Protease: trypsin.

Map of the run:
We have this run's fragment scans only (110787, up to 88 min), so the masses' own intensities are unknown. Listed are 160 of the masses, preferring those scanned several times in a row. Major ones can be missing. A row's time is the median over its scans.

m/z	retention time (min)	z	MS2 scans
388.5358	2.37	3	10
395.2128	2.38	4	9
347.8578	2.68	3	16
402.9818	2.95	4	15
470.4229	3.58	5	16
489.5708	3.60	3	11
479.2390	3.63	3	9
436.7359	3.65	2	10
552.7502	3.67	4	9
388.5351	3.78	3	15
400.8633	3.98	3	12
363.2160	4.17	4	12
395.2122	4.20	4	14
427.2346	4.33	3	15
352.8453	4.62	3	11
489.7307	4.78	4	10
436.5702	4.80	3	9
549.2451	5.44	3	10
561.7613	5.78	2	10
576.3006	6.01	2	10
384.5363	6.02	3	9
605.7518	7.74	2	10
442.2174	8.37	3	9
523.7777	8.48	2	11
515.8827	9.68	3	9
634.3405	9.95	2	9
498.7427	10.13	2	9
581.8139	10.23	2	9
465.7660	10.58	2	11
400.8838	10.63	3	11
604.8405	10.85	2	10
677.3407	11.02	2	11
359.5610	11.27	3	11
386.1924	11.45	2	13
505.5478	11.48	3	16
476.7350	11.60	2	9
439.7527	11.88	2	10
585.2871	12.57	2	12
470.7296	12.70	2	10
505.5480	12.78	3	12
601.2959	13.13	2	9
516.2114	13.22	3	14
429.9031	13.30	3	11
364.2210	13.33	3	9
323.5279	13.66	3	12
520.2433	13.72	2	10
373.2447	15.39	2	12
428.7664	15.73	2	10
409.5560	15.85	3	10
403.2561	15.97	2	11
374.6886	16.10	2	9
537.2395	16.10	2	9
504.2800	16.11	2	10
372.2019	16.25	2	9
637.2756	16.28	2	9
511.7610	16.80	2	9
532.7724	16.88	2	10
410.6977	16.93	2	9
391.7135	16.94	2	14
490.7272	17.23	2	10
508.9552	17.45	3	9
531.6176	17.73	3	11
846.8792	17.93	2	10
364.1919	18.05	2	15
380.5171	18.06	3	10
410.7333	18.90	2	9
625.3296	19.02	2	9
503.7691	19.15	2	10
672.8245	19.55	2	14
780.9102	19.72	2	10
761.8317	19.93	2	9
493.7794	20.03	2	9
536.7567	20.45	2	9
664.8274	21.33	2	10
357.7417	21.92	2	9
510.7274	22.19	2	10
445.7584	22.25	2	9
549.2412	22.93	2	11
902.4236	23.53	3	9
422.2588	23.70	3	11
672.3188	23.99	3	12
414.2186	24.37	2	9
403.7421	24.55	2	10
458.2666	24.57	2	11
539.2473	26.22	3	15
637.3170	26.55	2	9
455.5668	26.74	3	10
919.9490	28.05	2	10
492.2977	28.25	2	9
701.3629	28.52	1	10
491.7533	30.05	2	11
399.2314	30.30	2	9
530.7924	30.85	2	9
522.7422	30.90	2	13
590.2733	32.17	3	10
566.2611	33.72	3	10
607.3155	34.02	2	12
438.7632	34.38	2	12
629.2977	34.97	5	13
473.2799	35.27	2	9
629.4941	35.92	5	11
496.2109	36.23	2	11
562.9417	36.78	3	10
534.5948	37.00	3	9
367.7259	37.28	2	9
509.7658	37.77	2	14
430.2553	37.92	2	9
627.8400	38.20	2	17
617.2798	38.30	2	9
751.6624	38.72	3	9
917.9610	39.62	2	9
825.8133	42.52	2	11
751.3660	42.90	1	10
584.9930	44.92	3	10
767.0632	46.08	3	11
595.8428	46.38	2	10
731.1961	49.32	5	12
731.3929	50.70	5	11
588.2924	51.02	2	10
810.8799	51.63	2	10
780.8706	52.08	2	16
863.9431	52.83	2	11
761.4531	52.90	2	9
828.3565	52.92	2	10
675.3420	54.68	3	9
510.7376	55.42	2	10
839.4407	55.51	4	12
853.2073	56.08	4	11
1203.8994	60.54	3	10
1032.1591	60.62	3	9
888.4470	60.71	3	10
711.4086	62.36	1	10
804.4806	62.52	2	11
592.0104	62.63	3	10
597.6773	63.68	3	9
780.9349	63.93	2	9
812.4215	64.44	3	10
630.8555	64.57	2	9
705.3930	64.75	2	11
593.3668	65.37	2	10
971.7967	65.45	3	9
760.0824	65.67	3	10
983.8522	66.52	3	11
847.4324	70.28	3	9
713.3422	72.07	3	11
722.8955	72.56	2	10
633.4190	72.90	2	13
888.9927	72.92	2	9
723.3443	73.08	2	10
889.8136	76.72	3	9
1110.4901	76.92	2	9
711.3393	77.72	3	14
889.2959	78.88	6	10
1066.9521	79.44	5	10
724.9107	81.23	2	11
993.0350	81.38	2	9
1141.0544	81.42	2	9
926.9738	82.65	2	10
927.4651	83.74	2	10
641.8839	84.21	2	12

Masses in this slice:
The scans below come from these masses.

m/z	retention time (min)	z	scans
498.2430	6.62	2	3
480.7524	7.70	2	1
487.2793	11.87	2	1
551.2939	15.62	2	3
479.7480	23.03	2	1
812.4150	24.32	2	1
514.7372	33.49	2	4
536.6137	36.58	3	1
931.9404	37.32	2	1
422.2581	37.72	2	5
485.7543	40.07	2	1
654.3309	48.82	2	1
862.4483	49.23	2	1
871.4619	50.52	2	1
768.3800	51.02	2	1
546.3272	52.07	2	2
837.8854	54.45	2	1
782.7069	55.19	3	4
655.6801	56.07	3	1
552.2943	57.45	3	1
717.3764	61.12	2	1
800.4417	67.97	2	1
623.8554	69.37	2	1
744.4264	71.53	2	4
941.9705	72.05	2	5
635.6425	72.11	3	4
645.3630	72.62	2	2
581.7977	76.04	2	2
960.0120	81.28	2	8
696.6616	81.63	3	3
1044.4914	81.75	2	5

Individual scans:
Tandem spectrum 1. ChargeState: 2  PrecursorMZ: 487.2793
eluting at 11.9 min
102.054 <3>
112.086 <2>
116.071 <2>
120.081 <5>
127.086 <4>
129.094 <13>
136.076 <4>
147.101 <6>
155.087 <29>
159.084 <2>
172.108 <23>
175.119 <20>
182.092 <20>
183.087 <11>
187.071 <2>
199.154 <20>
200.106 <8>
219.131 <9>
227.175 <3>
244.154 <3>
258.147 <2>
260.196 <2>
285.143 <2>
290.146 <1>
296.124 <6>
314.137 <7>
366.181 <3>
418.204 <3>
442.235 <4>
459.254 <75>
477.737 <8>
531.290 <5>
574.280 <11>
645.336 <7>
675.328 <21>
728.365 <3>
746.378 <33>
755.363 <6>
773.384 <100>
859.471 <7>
Peak labels: 175.119 is y1 +R; 290.146 is y2 +D; 418.204 is y3 +Q; 531.290 is y4 +I; 645.336 is y5 +N; 746.378 is y6 +T; 859.471 is y7 +L; 227.175 is b2 +LL; 728.365 is y6-18; 112.086 is Imm-R-17
Peptide matches:
* LLTNIQDR as its M+1 isotope, probability 99%

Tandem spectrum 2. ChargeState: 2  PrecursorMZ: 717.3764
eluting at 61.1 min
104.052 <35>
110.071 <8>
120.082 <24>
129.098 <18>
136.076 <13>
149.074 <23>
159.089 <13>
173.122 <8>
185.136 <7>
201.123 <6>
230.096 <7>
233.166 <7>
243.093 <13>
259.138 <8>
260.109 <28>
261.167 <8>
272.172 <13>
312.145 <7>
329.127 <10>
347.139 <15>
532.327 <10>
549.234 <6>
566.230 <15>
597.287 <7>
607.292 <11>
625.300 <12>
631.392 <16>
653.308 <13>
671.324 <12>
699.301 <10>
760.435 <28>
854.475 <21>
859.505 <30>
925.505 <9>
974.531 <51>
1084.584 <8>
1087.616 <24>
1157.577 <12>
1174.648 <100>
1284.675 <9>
Peak labels: 272.172 is y2 +PR; 532.327 is y4 +FL; 631.392 is y5 +V; 760.435 is y6 +E; 859.505 is y7 +V; 974.531 is y8 +D; 1087.616 is y9 +L; 1174.648 is y10 +S; 260.109 is b2 +MQ; 347.139 is b3 +S; 329.127 is b3-18; 201.123 is SL internal; 104.052 is Imm-M; 120.082 is Imm-F
Peptide matches:
* MQSLDVEVFLPR, probability 99%

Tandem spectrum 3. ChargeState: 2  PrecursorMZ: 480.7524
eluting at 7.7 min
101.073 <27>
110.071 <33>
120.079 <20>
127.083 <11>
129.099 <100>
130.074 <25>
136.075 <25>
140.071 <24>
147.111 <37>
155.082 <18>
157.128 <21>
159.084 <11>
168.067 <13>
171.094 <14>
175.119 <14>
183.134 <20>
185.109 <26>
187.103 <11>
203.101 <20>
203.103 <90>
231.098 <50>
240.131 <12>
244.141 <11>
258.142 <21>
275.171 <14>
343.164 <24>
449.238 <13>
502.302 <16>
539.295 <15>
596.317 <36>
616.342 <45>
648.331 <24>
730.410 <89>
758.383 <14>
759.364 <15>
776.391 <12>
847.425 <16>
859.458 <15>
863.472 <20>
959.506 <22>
Peak labels: 147.111 is y1 +K; 275.171 is y2 +Q; 502.302 is y4 +NL; 730.410 is y6 +LD; 859.458 is y7 +E; 231.098 is b2 +TE; 258.142 is y2-17; 203.103 is a2; 343.164 is LDN internal
Peptide matches:
* TELDNLQK, probability 99%

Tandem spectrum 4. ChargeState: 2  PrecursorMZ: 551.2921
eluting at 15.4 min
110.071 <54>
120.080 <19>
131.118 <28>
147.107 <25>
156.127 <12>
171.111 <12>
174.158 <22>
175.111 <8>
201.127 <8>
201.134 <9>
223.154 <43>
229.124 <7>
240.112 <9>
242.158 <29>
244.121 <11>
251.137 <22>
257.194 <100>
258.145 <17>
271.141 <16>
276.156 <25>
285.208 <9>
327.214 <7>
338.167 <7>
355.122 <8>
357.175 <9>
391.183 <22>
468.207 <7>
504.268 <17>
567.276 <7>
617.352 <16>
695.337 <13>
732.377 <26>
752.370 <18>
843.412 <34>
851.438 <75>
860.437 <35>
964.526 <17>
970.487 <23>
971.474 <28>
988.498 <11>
Peak labels: 276.156 is y2 +EK; 391.183 is y3 +D; 504.268 is y4 +L; 617.352 is y5 +L; 732.377 is y6 +D; 860.437 is y7 +Q; 988.498 is y8 +Q; 258.145 is y2-18; 244.121 is y4-17^2; 843.412 is y7-17; 970.487 is y8-18; 971.474 is y8-17; 468.207 is b4-17; 357.175 is QDL internal
Peptide matches:
* IQQDLLDEK, probability 99%

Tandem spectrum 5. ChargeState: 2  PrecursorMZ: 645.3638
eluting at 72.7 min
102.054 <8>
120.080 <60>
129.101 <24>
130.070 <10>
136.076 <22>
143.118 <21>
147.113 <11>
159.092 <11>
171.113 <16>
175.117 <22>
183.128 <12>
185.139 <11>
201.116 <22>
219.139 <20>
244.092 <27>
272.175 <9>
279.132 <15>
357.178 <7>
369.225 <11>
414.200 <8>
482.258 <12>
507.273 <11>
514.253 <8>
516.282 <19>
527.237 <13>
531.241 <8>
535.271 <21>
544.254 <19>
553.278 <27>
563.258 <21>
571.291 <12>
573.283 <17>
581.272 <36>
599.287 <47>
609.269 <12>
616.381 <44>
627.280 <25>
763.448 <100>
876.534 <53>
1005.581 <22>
Peak labels: 175.117 is y1 +R; 616.381 is y5; 763.448 is y6 +F; 876.534 is y7 +L; 1005.581 is y8 +E; 171.113 is b2 +GL; 414.200 is b4 +NE; 143.118 is a2; 357.178 is LNE internal; 120.080 is Imm-F
Peptide matches:
* GLNELFSILQR, probability 99%

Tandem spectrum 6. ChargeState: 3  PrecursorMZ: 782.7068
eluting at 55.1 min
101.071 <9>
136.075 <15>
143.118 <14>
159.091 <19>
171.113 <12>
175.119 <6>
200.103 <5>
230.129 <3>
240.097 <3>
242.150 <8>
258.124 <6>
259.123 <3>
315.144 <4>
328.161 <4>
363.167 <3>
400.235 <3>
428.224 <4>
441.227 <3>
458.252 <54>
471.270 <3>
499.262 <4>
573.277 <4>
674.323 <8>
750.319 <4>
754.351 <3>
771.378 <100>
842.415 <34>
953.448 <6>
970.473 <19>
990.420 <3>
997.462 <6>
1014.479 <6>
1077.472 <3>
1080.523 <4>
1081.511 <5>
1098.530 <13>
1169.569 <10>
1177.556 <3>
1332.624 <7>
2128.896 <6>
Peak labels: 175.119 is y1 +R; 458.252 is y3 +PW; 573.277 is y4 +D; 674.323 is y5 +T; 771.378 is y6 +P; 842.415 is y7 +A; 970.473 is y8 +Q; 1098.530 is y9 +Q; 1169.569 is y10 +A; 1332.624 is y11 +Y; 171.113 is b2 +GI; 242.150 is b3 +A; 428.224 is b4 +W; 499.262 is b5 +A; 1014.479 is b9; 441.227 is y3-17; 754.351 is y6-17; 953.448 is y8-17; 1080.523 is y9-18; 1081.511 is y9-17; 997.462 is b9-17; 143.118 is a2; 400.235 is a4; 471.270 is a5; 200.103 is AQ internal; 230.129 is AW-28 internal; 258.124 is AW internal; 315.144 is WQ internal; 328.161 is AQQ internal; 363.167 is QYA internal; 101.071 is Imm-Q; 136.075 is Imm-Y; 159.091 is Imm-W
Peptide matches:
* GIAWASNWQYAQQAPTDPWR, probability 99%

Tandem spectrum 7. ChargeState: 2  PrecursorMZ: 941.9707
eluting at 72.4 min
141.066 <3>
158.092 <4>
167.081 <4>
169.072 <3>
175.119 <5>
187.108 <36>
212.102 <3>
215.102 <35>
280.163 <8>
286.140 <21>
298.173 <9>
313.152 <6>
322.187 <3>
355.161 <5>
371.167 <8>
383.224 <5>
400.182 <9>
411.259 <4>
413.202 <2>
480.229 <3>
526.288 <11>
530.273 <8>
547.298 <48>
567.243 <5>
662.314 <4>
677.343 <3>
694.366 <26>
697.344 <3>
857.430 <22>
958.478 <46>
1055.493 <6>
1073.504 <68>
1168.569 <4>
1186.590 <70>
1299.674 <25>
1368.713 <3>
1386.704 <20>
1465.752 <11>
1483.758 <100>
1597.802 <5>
Peak labels: 175.119 is y1 +R; 322.187 is y2 +F; 547.298 is y4 +PQ; 694.366 is y5 +F; 857.430 is y6 +Y; 958.478 is y7 +T; 1073.504 is y8 +D; 1186.590 is y9 +L; 1299.674 is y10 +L; 1386.704 is y11 +S; 1483.758 is y12 +P; 1597.802 is y13 +N; 215.102 is b2 +DV; 286.140 is b3 +A; 400.182 is b4 +N; 697.344 is b7 +PSL; 158.092 is y1-17; 530.273 is y4-17; 677.343 is y5-17; 1055.493 is y8-18; 1168.569 is y9-18; 1465.752 is y12-18; 567.243 is b6-17; 187.108 is a2; 212.102 is NP internal; 298.173 is PSL internal; 411.259 is PSLL internal; 526.288 is PSLLD internal
Peptide matches:
* DVANPSLLDTYFPQFR, probability 99%

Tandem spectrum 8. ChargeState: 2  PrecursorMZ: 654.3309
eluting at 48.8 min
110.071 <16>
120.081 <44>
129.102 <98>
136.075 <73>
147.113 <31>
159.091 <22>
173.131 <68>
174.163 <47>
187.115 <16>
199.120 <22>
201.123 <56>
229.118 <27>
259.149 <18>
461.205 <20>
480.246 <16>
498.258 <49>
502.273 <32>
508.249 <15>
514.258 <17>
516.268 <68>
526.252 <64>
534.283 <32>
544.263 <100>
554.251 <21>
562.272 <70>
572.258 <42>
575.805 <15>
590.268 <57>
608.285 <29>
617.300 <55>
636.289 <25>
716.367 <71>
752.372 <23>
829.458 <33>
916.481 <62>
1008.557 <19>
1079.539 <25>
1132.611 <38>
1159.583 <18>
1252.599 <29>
Peak labels: 502.273 is y5; 617.300 is y6 +D; 716.367 is y7 +V; 829.458 is y8 +L; 916.481 is y9 +S; 1079.539 is y10 +Y; 229.118 is b2 +DL; 461.205 is b4-18; 201.123 is a2; 136.075 is Imm-Y
Peptide matches:
* DLYSLVDAANAR, probability 99%

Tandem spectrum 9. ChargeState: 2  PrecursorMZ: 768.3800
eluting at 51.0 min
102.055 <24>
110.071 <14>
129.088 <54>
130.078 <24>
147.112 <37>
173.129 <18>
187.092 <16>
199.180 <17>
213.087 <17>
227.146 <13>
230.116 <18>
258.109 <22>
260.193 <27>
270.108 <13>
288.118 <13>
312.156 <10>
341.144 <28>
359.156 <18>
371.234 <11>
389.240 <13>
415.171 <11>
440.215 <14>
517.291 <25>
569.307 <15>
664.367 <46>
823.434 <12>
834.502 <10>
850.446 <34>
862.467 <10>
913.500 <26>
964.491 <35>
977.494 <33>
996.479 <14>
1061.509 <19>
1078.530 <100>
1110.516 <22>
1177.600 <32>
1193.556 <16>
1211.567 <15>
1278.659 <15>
Peak labels: 147.112 is y1 +K; 260.193 is y2 +L; 389.240 is y3 +E; 664.367 is y5 +FQ; 850.446 is y6 +W; 964.491 is y7 +N; 1078.530 is y8 +N; 1177.600 is y9 +V; 1278.659 is y10 +T; 258.109 is b3 +AGE; 359.156 is b4 +T; 371.234 is y3-18; 1061.509 is y8-17; 341.144 is b4-18; 440.215 is b5-18; 230.116 is a3; 270.108 is GET-18 internal; 288.118 is GET internal; 415.171 is NNW internal; 102.055 is Imm-E
Peptide matches:
* AGETVNNWFQELK, probability 99%

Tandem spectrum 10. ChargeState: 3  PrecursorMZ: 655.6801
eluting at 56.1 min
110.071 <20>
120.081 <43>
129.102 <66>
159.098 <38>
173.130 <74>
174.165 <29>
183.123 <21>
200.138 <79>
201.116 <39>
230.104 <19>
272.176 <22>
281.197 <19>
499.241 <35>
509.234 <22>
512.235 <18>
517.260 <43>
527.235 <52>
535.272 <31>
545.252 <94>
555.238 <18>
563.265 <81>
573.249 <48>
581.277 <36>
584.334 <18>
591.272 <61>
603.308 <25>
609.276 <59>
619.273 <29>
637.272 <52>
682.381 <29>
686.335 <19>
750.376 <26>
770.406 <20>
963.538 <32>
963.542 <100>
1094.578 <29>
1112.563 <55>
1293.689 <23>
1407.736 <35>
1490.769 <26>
Peak labels: 963.538 is y9; 1094.578 is y10 +M; 129.102 is y1-18; 200.138 is a2; 110.071 is Imm-H
Peptide matches:
* NIDDLSVLMPAVNQIGHK as its M+1 isotope, probability 60%

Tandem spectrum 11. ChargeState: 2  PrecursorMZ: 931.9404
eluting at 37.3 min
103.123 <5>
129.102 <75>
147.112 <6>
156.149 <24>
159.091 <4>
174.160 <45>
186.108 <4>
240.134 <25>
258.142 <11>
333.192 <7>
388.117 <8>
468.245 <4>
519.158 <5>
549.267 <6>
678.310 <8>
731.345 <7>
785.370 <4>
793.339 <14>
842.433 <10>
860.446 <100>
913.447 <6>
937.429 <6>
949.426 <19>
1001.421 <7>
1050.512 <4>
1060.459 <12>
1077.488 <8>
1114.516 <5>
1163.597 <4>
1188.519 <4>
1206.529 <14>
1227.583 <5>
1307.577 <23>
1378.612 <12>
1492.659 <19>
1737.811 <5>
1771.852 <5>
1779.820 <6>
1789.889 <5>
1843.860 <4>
Peak labels: 147.112 is y1 +K; 333.192 is y2 +W; 549.267 is y4 +SE; 678.310 is y5 +E; 793.339 is y6 +D; 949.426 is y8 +GV; 1077.488 is y9 +Q; 1206.529 is y10 +E; 1307.577 is y11 +T; 1378.612 is y12 +A; 1492.659 is y13 +N; 258.142 is b3 +GSL; 129.102 is y1-18; 1060.459 is y9-17; 1188.519 is y10-18; 240.134 is b3-18; 468.245 is b5-17; 159.091 is Imm-W
Peptide matches:
* GSLINATEQGVDESEWK, probability 99%

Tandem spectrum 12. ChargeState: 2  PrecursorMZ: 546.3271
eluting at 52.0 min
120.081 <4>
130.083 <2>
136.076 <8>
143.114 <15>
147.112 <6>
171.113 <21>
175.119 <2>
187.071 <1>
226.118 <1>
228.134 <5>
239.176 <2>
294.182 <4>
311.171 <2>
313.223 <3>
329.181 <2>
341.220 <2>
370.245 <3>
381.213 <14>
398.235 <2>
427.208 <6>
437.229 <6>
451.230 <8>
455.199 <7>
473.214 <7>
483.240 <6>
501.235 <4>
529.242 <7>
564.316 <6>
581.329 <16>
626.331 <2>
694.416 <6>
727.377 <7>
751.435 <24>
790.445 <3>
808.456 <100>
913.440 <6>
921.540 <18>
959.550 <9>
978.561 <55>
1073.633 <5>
Peak labels: 147.112 is y1 +K; 294.182 is y2 +F; 381.213 is y3 +S; 581.329 is y5 +TV; 694.416 is y6 +L; 751.435 is y7 +G; 808.456 is y8 +G; 921.540 is y9 +L; 978.561 is y10 +G; 171.113 is b2 +LG; 341.220 is b4 +LG; 790.445 is y8-18; 313.223 is a4; 228.134 is GLG internal; 329.181 is GGLT internal; 120.081 is Imm-F
Peptide matches:
* LGLGGLTVSFK, probability 99%
Further peaks fit a co-eluting peptide: LSGPQAGLGEYLFER/3 at m/z 546.28, with 175.119 is y1; 451.230 is y3; 564.316 is y4; 727.377 is y5; 913.440 is y7

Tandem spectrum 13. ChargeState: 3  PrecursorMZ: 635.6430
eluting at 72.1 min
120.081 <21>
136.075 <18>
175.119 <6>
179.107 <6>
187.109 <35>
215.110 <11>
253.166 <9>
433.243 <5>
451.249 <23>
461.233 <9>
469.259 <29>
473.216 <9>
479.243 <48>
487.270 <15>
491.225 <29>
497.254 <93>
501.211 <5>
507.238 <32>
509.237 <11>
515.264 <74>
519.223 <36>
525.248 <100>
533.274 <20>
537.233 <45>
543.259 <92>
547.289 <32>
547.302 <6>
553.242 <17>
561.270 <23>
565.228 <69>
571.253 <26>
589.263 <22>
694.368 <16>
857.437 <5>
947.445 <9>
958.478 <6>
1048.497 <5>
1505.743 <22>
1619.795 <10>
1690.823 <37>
Compared with scan 7, this peptide measures about 21.98 Da heavier. Recurring here: that scan's y1, y4, y5, y6 and y7. Shifted by that mass: that scan's y12 to 1505.743, y13 to 1619.795.
Peak labels: 175.119 is y1 +R; 547.302 is y4 +PQF; 694.368 is y5 +F; 857.437 is y6 +Y; 958.478 is y7 +T; 1505.743 is y12; 1619.795 is y13 +N; 1690.823 is y14 +A; 947.445 is b9; 1048.497 is b10 +T; 187.109 is a2; 120.081 is Imm-F; 136.075 is Imm-Y
Peptide matches:
* DVANPSLLDTYFPQFR and a sodium ion in place of a proton (+21.982 Da), position not fixed by the fragments, probability 75%

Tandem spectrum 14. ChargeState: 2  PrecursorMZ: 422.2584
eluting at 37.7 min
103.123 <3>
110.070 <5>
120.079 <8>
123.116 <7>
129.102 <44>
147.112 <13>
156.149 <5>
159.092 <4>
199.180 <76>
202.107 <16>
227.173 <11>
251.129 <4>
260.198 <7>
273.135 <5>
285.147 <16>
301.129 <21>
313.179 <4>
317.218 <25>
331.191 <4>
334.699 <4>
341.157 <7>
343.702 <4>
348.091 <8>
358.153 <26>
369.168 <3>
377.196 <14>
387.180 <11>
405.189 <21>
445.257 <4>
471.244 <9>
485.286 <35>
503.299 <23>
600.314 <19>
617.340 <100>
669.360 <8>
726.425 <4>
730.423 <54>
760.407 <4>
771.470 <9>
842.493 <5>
Peak labels: 147.112 is y1 +K; 260.198 is y2 +L; 317.218 is y3 +G; 503.299 is y4 +W; 617.340 is y5 +N; 730.423 is y6 +I; 227.173 is b2 +LI; 129.102 is y1-18; 485.286 is y4-18; 600.314 is y5-17; 199.180 is a2; 273.135 is NW-28 internal; 301.129 is NW internal; 358.153 is NWG internal; 159.092 is Imm-W
Peptide matches:
* LINWGLK, probability 99%

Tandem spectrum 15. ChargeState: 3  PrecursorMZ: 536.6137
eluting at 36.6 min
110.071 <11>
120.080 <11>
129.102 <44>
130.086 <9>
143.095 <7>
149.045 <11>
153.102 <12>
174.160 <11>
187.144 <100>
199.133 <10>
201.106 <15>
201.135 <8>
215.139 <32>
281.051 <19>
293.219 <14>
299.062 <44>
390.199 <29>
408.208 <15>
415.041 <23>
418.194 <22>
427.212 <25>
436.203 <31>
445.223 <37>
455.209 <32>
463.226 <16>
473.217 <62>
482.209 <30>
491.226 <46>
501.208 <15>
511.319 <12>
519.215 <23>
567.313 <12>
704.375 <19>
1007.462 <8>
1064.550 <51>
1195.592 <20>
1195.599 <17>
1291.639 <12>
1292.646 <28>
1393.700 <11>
Peak labels: 567.313 is y5; 704.375 is y6 +H; 1064.550 is y10; 1195.592 is y11 +M; 1292.646 is y12 +P; 1393.700 is y13 +T; 215.139 is b2 +TI; 129.102 is y1-18; 130.086 is y1-17; 187.144 is a2; 110.071 is Imm-H; 120.080 is Imm-F
Peptide matches:
* TITPMGGFVHYGSIK, probability 90%

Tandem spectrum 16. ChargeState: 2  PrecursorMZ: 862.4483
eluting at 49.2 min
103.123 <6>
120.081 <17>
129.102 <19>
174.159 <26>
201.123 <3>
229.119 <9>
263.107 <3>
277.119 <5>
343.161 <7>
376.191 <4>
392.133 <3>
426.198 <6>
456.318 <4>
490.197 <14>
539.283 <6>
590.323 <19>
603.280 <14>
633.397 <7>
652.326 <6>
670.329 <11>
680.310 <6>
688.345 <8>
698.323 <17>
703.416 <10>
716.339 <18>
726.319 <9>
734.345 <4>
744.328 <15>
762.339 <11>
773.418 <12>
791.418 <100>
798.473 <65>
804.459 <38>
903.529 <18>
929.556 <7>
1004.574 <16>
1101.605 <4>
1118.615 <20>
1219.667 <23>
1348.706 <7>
Peak labels: 590.323 is y6; 703.416 is y7 +L; 804.459 is y8 +T; 903.529 is y9 +V; 1004.574 is y10 +T; 1118.615 is y11 +N; 1219.667 is y12 +T; 1348.706 is y13 +E; 229.119 is b2 +ID; 376.191 is b3 +F; 1101.605 is y11-17; 201.123 is a2; 120.081 is Imm-F
Peptide matches:
* IDFETNTVTLGGLTSR, probability 99%

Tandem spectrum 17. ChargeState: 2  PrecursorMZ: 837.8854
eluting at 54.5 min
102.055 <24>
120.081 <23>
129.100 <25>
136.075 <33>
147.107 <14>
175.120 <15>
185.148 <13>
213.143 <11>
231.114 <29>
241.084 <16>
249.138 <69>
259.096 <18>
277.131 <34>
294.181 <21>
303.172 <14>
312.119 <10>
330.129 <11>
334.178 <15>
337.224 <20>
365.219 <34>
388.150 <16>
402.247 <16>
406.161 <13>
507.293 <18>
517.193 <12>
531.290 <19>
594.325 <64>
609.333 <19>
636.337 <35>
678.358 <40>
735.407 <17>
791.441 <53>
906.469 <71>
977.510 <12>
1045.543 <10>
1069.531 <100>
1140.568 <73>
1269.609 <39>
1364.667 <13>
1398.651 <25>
Peak labels: 175.120 is y1 +R; 402.247 is y3 +VQ; 531.290 is y4 +E; 678.358 is y5 +F; 791.441 is y6 +L; 906.469 is y7 +D; 1069.531 is y8 +Y; 1140.568 is y9 +A; 1269.609 is y10 +E; 1398.651 is y11 +E; 406.161 is b3 +EFE; 388.150 is b3-18; 517.193 is b4-18; 102.055 is a1; 312.119 is EEA-18 internal; 330.129 is EEA internal; 120.081 is Imm-F; 136.075 is Imm-Y
Peptide matches:
* EFEEAYDLFEVQR, probability 99%

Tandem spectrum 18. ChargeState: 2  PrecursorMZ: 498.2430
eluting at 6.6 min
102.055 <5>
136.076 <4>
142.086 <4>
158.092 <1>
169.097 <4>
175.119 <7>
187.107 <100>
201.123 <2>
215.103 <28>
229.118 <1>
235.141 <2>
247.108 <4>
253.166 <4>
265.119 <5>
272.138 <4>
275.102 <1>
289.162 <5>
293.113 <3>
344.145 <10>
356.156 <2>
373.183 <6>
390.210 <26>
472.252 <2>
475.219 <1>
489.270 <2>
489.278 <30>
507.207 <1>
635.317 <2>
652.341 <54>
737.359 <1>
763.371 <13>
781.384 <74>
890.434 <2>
Peak labels: 175.119 is y1 +R; 289.162 is y2 +N; 390.210 is y3 +T; 489.278 is y4 +V; 652.341 is y5 +Y; 781.384 is y6 +E; 215.103 is b2 +DV; 344.145 is b3 +E; 507.207 is b4 +Y; 158.092 is y1-17; 272.138 is y2-17; 373.183 is y3-17; 472.252 is y4-17; 635.317 is y5-17; 763.371 is y6-18; 187.107 is a2; 201.123 is VT internal; 229.118 is VE internal; 265.119 is EY-28 internal; 275.102 is EY-18 internal; 293.113 is EY internal; 102.055 is Imm-E; 136.076 is Imm-Y
Peptide matches:
* DVEYVTNR, probability 99%

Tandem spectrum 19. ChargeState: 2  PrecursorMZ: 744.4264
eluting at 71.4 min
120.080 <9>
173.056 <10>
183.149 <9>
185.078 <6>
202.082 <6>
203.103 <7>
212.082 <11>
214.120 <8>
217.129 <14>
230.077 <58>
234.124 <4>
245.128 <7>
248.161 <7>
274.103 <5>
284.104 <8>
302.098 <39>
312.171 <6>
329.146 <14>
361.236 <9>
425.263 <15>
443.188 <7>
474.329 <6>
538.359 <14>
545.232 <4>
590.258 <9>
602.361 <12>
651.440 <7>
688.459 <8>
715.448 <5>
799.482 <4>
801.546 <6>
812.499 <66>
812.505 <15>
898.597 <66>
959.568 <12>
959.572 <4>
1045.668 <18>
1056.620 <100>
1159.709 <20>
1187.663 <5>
Peak labels: 248.161 is y2 +TK; 474.329 is y4 +II; 688.459 is y6 +TL; 801.546 is y7 +I; 898.597 is y8 +P; 1045.668 is y9 +F; 1159.709 is y10 +N; 230.077 is b2 +DN; 329.146 is b3 +V; 443.188 is b4 +N; 590.258 is b5 +F; 202.082 is a2; 538.359 is PITLI internal; 651.440 is PITLII internal; 120.080 is Imm-F
Peptide matches:
* DNVNFPITLIITK, probability 99%

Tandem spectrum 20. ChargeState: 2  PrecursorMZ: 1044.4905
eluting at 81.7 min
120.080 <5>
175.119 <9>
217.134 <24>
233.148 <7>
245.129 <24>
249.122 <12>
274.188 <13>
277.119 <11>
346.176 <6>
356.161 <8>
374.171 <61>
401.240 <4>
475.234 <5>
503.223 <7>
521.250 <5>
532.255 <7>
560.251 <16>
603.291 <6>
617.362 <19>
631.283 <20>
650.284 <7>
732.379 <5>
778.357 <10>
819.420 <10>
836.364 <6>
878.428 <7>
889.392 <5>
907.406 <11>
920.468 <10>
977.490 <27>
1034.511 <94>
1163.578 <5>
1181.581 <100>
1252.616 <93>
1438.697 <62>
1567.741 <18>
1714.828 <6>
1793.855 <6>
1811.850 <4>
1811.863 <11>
Peak labels: 175.119 is y1 +R; 274.188 is y2 +V; 617.362 is y5 +TLE; 819.420 is y7 +SD; 920.468 is y8 +T; 977.490 is y9 +G; 1034.511 is y10 +G; 1181.581 is y11 +F; 1252.616 is y12 +A; 1438.697 is y13 +W; 1567.741 is y14 +E; 1811.863 is y16 +PF; 277.119 is b2 +EF; 374.171 is b3 +P; 650.284 is b5 +FE; 836.364 is b6 +W; 907.406 is b7 +A; 1163.578 is y11-18; 1793.855 is y16-18; 356.161 is b3-18; 889.392 is b7-18; 249.122 is a2; 346.176 is a3; 217.134 is FP-28 internal; 245.129 is FP internal; 560.251 is PFEW internal; 631.283 is PFEWA internal; 778.357 is PFEWAF internal; 120.080 is Imm-F
Peptide matches:
* EFPFEWAFGGTSDTLEVR, probability 99%

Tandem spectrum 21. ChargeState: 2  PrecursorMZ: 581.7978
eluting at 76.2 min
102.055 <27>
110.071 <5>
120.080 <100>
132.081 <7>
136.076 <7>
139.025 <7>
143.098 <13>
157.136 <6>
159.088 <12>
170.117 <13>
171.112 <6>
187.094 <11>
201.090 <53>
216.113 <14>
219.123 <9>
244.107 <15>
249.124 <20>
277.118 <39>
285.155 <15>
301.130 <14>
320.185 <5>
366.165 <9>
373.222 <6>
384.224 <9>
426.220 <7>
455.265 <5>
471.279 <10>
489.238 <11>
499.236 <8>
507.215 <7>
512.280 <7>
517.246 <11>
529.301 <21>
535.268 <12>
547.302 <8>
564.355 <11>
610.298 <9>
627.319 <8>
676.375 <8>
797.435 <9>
Peak labels: 366.165 is y3 +FEA; 244.107 is b2 +GW; 301.130 is b3 +G; 627.319 is b6 +INV; 797.435 is b8 +AV; 201.090 is y2-18; 610.298 is b6-17; 216.113 is a2; 171.112 is GI internal; 249.124 is FE-28 internal; 277.118 is FE internal; 285.155 is GIN internal; 384.224 is GINV internal; 102.055 is Imm-E; 120.080 is Imm-F
Peptide matches:
* GWGINVAVFEA, probability 60%

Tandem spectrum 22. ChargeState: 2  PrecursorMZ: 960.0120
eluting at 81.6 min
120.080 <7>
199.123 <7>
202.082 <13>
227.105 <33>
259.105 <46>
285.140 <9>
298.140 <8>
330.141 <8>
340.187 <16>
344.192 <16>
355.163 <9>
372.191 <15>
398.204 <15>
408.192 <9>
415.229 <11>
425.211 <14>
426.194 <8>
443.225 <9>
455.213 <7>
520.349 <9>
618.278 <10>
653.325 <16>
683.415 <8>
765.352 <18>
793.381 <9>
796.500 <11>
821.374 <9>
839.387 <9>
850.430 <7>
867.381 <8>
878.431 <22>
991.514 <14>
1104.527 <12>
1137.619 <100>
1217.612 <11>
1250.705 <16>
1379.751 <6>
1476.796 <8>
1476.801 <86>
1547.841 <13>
Peak labels: 520.349 is y4; 683.415 is y5 +Y; 796.500 is y6 +L; 1137.619 is y9 +PED; 1250.705 is y10 +I; 1379.751 is y11 +E; 1476.796 is y12 +P; 1547.841 is y13 +A; 202.082 is b2 +SN; 259.105 is b3 +G; 372.191 is b4 +L; 443.225 is b5 +A; 355.163 is b4-17; 425.211 is b5-18; 426.194 is b5-17; 344.192 is a4; 415.229 is a5; 227.105 is PE internal; 298.140 is APE internal; 340.187 is PEI internal; 455.213 is IPED internal; 618.278 is PEDLY internal; 765.352 is PEDLYF internal; 120.080 is Imm-F
Peptide matches:
* SNGLAPEIPEDLYFLIK, probability 99%

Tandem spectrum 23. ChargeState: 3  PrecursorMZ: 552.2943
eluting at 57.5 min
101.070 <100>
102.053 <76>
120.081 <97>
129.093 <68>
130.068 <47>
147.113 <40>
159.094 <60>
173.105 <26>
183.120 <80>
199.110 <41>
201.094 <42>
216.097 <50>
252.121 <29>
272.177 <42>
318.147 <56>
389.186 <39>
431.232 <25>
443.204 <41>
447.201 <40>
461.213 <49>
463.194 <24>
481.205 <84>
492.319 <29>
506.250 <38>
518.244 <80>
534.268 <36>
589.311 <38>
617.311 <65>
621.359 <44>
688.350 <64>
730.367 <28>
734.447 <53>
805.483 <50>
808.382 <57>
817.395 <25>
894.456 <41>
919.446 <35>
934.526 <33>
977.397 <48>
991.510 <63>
Peak labels: 147.113 is y1 +K; 492.319 is y4 +FVV; 621.359 is y5 +E; 734.447 is y6 +L; 805.483 is y7 +A; 934.526 is y8 +E; 101.070 is Imm-Q; 120.081 is Imm-F
Peptide matches:
* VSATFSQEALEFVVK, probability 90%

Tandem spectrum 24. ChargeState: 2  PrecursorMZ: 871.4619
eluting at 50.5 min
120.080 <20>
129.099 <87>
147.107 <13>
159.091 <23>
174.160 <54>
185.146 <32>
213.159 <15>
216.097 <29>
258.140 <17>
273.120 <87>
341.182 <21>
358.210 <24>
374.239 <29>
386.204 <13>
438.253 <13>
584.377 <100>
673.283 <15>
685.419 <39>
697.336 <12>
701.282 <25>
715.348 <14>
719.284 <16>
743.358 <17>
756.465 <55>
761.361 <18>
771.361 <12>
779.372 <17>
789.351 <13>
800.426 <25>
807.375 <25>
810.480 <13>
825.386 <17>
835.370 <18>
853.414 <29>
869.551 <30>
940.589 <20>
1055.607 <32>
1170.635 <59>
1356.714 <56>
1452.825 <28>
Peak labels: 374.239 is y3 +VQK; 584.377 is y5 +PI; 685.419 is y6 +T; 756.465 is y7 +A; 869.551 is y8 +I; 940.589 is y9 +A; 1055.607 is y10 +D; 1170.635 is y11 +D; 1356.714 is y12 +W; 216.097 is b2 +TN; 273.120 is b3 +G; 386.204 is b4 +L; 358.210 is a4; 213.159 is IV internal; 159.091 is Imm-W
Peptide matches:
* TNGLWDDAIATPIVQK, probability 99%

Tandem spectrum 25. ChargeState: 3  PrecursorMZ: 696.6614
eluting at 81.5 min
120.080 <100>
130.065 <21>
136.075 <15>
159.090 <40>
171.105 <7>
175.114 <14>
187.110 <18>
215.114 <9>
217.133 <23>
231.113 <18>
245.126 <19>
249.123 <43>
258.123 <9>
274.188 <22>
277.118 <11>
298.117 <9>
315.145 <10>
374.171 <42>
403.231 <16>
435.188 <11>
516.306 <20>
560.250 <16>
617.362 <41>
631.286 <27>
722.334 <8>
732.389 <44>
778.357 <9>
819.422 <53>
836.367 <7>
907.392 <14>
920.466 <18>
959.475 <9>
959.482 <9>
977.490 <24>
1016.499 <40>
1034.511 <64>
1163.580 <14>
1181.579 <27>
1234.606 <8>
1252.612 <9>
The same neutral mass as scan 20, at another charge and at about the same time. Shared peaks include scan 20's y2, y5, y7, y8, y9, y10, y11 and y12.
Peak labels: 274.188 is y2 +VR; 403.231 is y3 +E; 617.362 is y5 +TL; 732.389 is y6 +D; 819.422 is y7 +S; 920.466 is y8 +T; 977.490 is y9 +G; 1034.511 is y10 +G; 1181.579 is y11 +F; 1252.612 is y12 +A; 277.118 is b2 +EF; 374.171 is b3 +P; 836.367 is b6 +FEW; 907.392 is b7 +A; 959.482 is y9-18; 1016.499 is y10-18; 1163.580 is y11-18; 1234.606 is y12-18; 249.123 is a2; 258.123 is WA internal; 560.250 is PFEW internal; 631.286 is PFEWA internal; 778.357 is PFEWAF internal; 120.080 is Imm-F; 159.090 is Imm-W
Peptide matches:
* EFPFEWAFGGTSDTLEVR, probability 99%

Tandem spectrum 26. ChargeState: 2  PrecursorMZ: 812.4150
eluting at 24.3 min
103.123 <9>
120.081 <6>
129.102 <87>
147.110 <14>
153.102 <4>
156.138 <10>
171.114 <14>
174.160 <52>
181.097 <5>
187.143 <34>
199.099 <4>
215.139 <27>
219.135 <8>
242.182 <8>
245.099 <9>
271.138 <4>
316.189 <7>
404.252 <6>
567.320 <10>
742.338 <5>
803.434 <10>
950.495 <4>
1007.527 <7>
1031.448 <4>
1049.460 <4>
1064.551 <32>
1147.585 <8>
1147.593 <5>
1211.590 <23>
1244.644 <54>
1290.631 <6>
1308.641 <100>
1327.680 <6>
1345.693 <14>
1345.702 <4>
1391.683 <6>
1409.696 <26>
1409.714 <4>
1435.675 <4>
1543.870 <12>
Relative to scan 15, this peptide measures about 16.00 Da heavier. Shared peaks include that scan's b2, y5 and y10. Shifted by that mass: scan 15's y11 to 1211.590, y12 to 1308.641, y13 to 1409.696.
Peak labels: 404.252 is y4; 567.320 is y5 +Y; 803.434 is y7 +VH; 950.495 is y8 +F; 1007.527 is y9 +G; 1064.551 is y10 +G; 1211.590 is y11 +M[Oxidation]; 1308.641 is y12 +P; 1409.696 is y13 +T; 215.139 is b2 +TI; 316.189 is b3 +T; 129.102 is y1-18; 1147.593 is y11-64; 1244.644 is y12-64; 1290.631 is y12-18; 1345.693 is y13-64; 1391.683 is y13-18; 187.143 is a2; 120.081 is Imm-F
Peptide matches:
* TITPM[Oxidation]GGFVHYGSIK, probability 99%

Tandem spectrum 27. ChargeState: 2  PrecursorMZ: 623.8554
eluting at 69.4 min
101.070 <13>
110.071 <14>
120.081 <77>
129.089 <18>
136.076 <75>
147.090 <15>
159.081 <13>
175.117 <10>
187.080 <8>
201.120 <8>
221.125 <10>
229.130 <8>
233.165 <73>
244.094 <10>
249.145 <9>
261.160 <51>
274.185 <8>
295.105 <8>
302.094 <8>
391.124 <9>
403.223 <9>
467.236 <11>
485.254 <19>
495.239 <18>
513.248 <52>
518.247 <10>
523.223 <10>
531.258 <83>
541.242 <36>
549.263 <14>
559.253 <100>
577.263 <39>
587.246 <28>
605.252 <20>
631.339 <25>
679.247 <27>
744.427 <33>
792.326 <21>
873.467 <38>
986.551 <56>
Peak labels: 175.117 is y1 +R; 274.185 is y2 +V; 403.223 is y3 +E; 518.247 is y4 +D; 631.339 is y5 +I; 744.427 is y6 +I; 873.467 is y7 +E; 986.551 is y8 +L; 261.160 is b2 +FL; 233.165 is a2; 120.081 is Imm-F
Peptide matches:
* FLLEIIDEVR, probability 99%

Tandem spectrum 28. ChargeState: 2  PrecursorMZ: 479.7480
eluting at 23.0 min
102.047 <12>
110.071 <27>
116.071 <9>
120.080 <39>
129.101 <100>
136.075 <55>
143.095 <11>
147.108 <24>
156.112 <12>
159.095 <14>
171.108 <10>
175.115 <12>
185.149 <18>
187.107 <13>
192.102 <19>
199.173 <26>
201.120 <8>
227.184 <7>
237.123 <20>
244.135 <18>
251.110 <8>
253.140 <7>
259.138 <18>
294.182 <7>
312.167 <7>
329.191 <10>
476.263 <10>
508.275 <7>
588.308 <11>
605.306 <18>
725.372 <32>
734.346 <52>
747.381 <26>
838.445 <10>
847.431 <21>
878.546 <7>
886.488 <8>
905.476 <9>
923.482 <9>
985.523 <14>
Peak labels: 294.182 is y2 +KF; 508.275 is y4 +VD; 237.123 is a2; 120.080 is Imm-F; 136.075 is Imm-Y
Peptide matches:
* YTSVVDKF, probability 40%

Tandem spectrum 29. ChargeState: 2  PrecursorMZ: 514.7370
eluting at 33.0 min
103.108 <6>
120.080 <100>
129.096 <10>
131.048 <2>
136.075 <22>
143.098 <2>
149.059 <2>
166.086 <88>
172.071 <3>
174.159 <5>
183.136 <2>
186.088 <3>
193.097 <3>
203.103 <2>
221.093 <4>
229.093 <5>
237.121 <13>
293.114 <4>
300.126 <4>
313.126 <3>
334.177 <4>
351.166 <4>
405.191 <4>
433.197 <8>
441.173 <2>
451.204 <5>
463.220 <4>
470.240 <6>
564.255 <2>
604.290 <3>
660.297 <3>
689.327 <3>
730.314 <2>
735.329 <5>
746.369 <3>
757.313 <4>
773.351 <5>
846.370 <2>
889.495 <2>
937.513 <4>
Peak labels: 166.086 is y1 +F; 237.121 is y2 +A; 351.166 is y4 +GG; 334.177 is b3 +LGY; 463.220 is b4 +E; 564.255 is b5 +T; 735.329 is b7 +NG; 660.297 is b6-18; 846.370 is b9-17; 172.071 is NG internal; 186.088 is GGA internal; 193.097 is GY-28 internal; 221.093 is GY internal; 229.093 is NGG internal; 293.114 is YE internal; 120.080 is Imm-F; 136.075 is Imm-Y
Peptide matches:
* LGYETNGGAF, probability 99%

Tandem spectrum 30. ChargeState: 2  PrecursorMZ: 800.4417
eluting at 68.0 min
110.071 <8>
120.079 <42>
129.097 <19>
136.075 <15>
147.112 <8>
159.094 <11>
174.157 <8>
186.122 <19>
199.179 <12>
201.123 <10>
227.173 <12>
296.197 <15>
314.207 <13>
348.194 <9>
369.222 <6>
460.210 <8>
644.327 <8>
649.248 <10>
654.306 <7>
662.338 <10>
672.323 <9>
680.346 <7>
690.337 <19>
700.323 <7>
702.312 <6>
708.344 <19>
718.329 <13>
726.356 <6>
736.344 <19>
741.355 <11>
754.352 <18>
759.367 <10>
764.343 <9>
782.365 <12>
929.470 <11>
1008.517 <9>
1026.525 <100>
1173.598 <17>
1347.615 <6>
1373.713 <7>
Peak labels: 147.112 is y1 +K; 759.367 is y7; 929.470 is y9 +GL; 1026.525 is y10 +P; 1173.598 is y11 +F; 1373.713 is y13 +SL; 227.173 is b2 +LL; 314.207 is b3 +S; 741.355 is y7-18; 1008.517 is y10-18; 296.197 is b3-18; 199.179 is a2; 201.123 is LS internal; 348.194 is SLF internal; 120.079 is Imm-F; 136.075 is Imm-Y
Peptide matches:
* LLSLFPGLGYAASYK, probability 99%

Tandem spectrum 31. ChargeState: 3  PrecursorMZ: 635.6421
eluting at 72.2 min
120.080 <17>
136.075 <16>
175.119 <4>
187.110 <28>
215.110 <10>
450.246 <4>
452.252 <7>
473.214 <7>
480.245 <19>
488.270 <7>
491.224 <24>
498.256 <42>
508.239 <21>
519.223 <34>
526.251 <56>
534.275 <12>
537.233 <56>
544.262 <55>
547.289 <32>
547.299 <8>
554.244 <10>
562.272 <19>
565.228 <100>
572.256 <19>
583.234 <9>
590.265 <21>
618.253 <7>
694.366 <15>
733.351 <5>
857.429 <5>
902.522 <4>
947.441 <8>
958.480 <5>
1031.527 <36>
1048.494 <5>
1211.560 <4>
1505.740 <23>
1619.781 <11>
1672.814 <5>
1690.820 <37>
Relative to scan 7, the neutral mass is about 21.98 Da heavier. The peaks in common include that scan's y1, y4, y5, y6 and y7. Shifted by that mass: that scan's y12 to 1505.740, y13 to 1619.781.
Peak labels: 175.119 is y1 +R; 450.246 is y3 +QF; 547.299 is y4 +P; 694.366 is y5 +F; 857.429 is y6 +Y; 958.480 is y7 +T; 1505.740 is y12; 1619.781 is y13 +N; 1690.820 is y14 +A; 947.441 is b9; 1048.494 is b10 +T; 1211.560 is b11 +Y; 1672.814 is y14-18; 187.110 is a2; 120.080 is Imm-F; 136.075 is Imm-Y
Peptide matches:
* DVANPSLLDTYFPQFR plus a sodium ion in place of a proton (+21.982 Da), site not determined, probability 90%

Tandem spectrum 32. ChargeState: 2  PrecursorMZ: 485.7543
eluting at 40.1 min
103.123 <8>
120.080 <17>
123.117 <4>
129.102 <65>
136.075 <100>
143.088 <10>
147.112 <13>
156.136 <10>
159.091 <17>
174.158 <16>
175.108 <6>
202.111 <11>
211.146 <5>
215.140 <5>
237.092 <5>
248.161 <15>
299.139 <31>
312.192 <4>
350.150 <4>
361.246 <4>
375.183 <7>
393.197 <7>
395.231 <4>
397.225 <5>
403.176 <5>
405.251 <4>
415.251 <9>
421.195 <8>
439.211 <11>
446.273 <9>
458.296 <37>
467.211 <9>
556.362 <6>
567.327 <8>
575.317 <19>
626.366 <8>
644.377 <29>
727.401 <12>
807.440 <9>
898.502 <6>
Peak labels: 147.112 is y1 +K; 248.161 is y2 +T; 361.246 is y3 +L; 458.296 is y4 +P; 644.377 is y5 +W; 807.440 is y6 +Y; 129.102 is y1-18; 626.366 is y5-18; 299.139 is a2; 211.146 is PL internal; 215.140 is LT internal; 312.192 is PLT internal; 350.150 is YW internal; 397.225 is WPL internal; 136.075 is Imm-Y; 159.091 is Imm-W
Peptide matches:
* YYWPLTK, probability 99%

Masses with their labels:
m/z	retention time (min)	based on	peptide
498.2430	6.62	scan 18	DVEYVTNR
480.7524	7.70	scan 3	TELDNLQK
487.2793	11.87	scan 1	LLTNIQDR as its M+1 isotope
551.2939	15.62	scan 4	IQQDLLDEK
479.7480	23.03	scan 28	YTSVVDKF (only a guess)
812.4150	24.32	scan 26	TITPM[Oxidation]GGFVHYGSIK
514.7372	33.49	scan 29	LGYETNGGAF
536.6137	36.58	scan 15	TITPMGGFVHYGSIK
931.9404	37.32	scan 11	GSLINATEQGVDESEWK
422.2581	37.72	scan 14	LINWGLK
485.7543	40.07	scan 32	YYWPLTK
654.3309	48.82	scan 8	DLYSLVDAANAR
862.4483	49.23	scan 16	IDFETNTVTLGGLTSR
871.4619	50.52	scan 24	TNGLWDDAIATPIVQK
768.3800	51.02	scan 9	AGETVNNWFQELK
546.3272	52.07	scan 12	LGLGGLTVSFK
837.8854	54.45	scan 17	EFEEAYDLFEVQR
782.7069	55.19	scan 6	GIAWASNWQYAQQAPTDPWR
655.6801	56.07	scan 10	NIDDLSVLMPAVNQIGHK as its M+1 isotope (uncertain)
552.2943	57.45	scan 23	VSATFSQEALEFVVK
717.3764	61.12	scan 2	MQSLDVEVFLPR
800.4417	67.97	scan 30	LLSLFPGLGYAASYK
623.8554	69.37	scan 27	FLLEIIDEVR
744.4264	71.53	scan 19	DNVNFPITLIITK
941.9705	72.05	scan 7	DVANPSLLDTYFPQFR
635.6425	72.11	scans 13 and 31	DVANPSLLDTYFPQFR plus a sodium ion in place of a proton (+21.982 Da), site not determined
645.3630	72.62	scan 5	GLNELFSILQR
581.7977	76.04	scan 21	GWGINVAVFEA (uncertain)
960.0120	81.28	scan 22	SNGLAPEIPEDLYFLIK
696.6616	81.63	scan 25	EFPFEWAFGGTSDTLEVR
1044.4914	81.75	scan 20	EFPFEWAFGGTSDTLEVR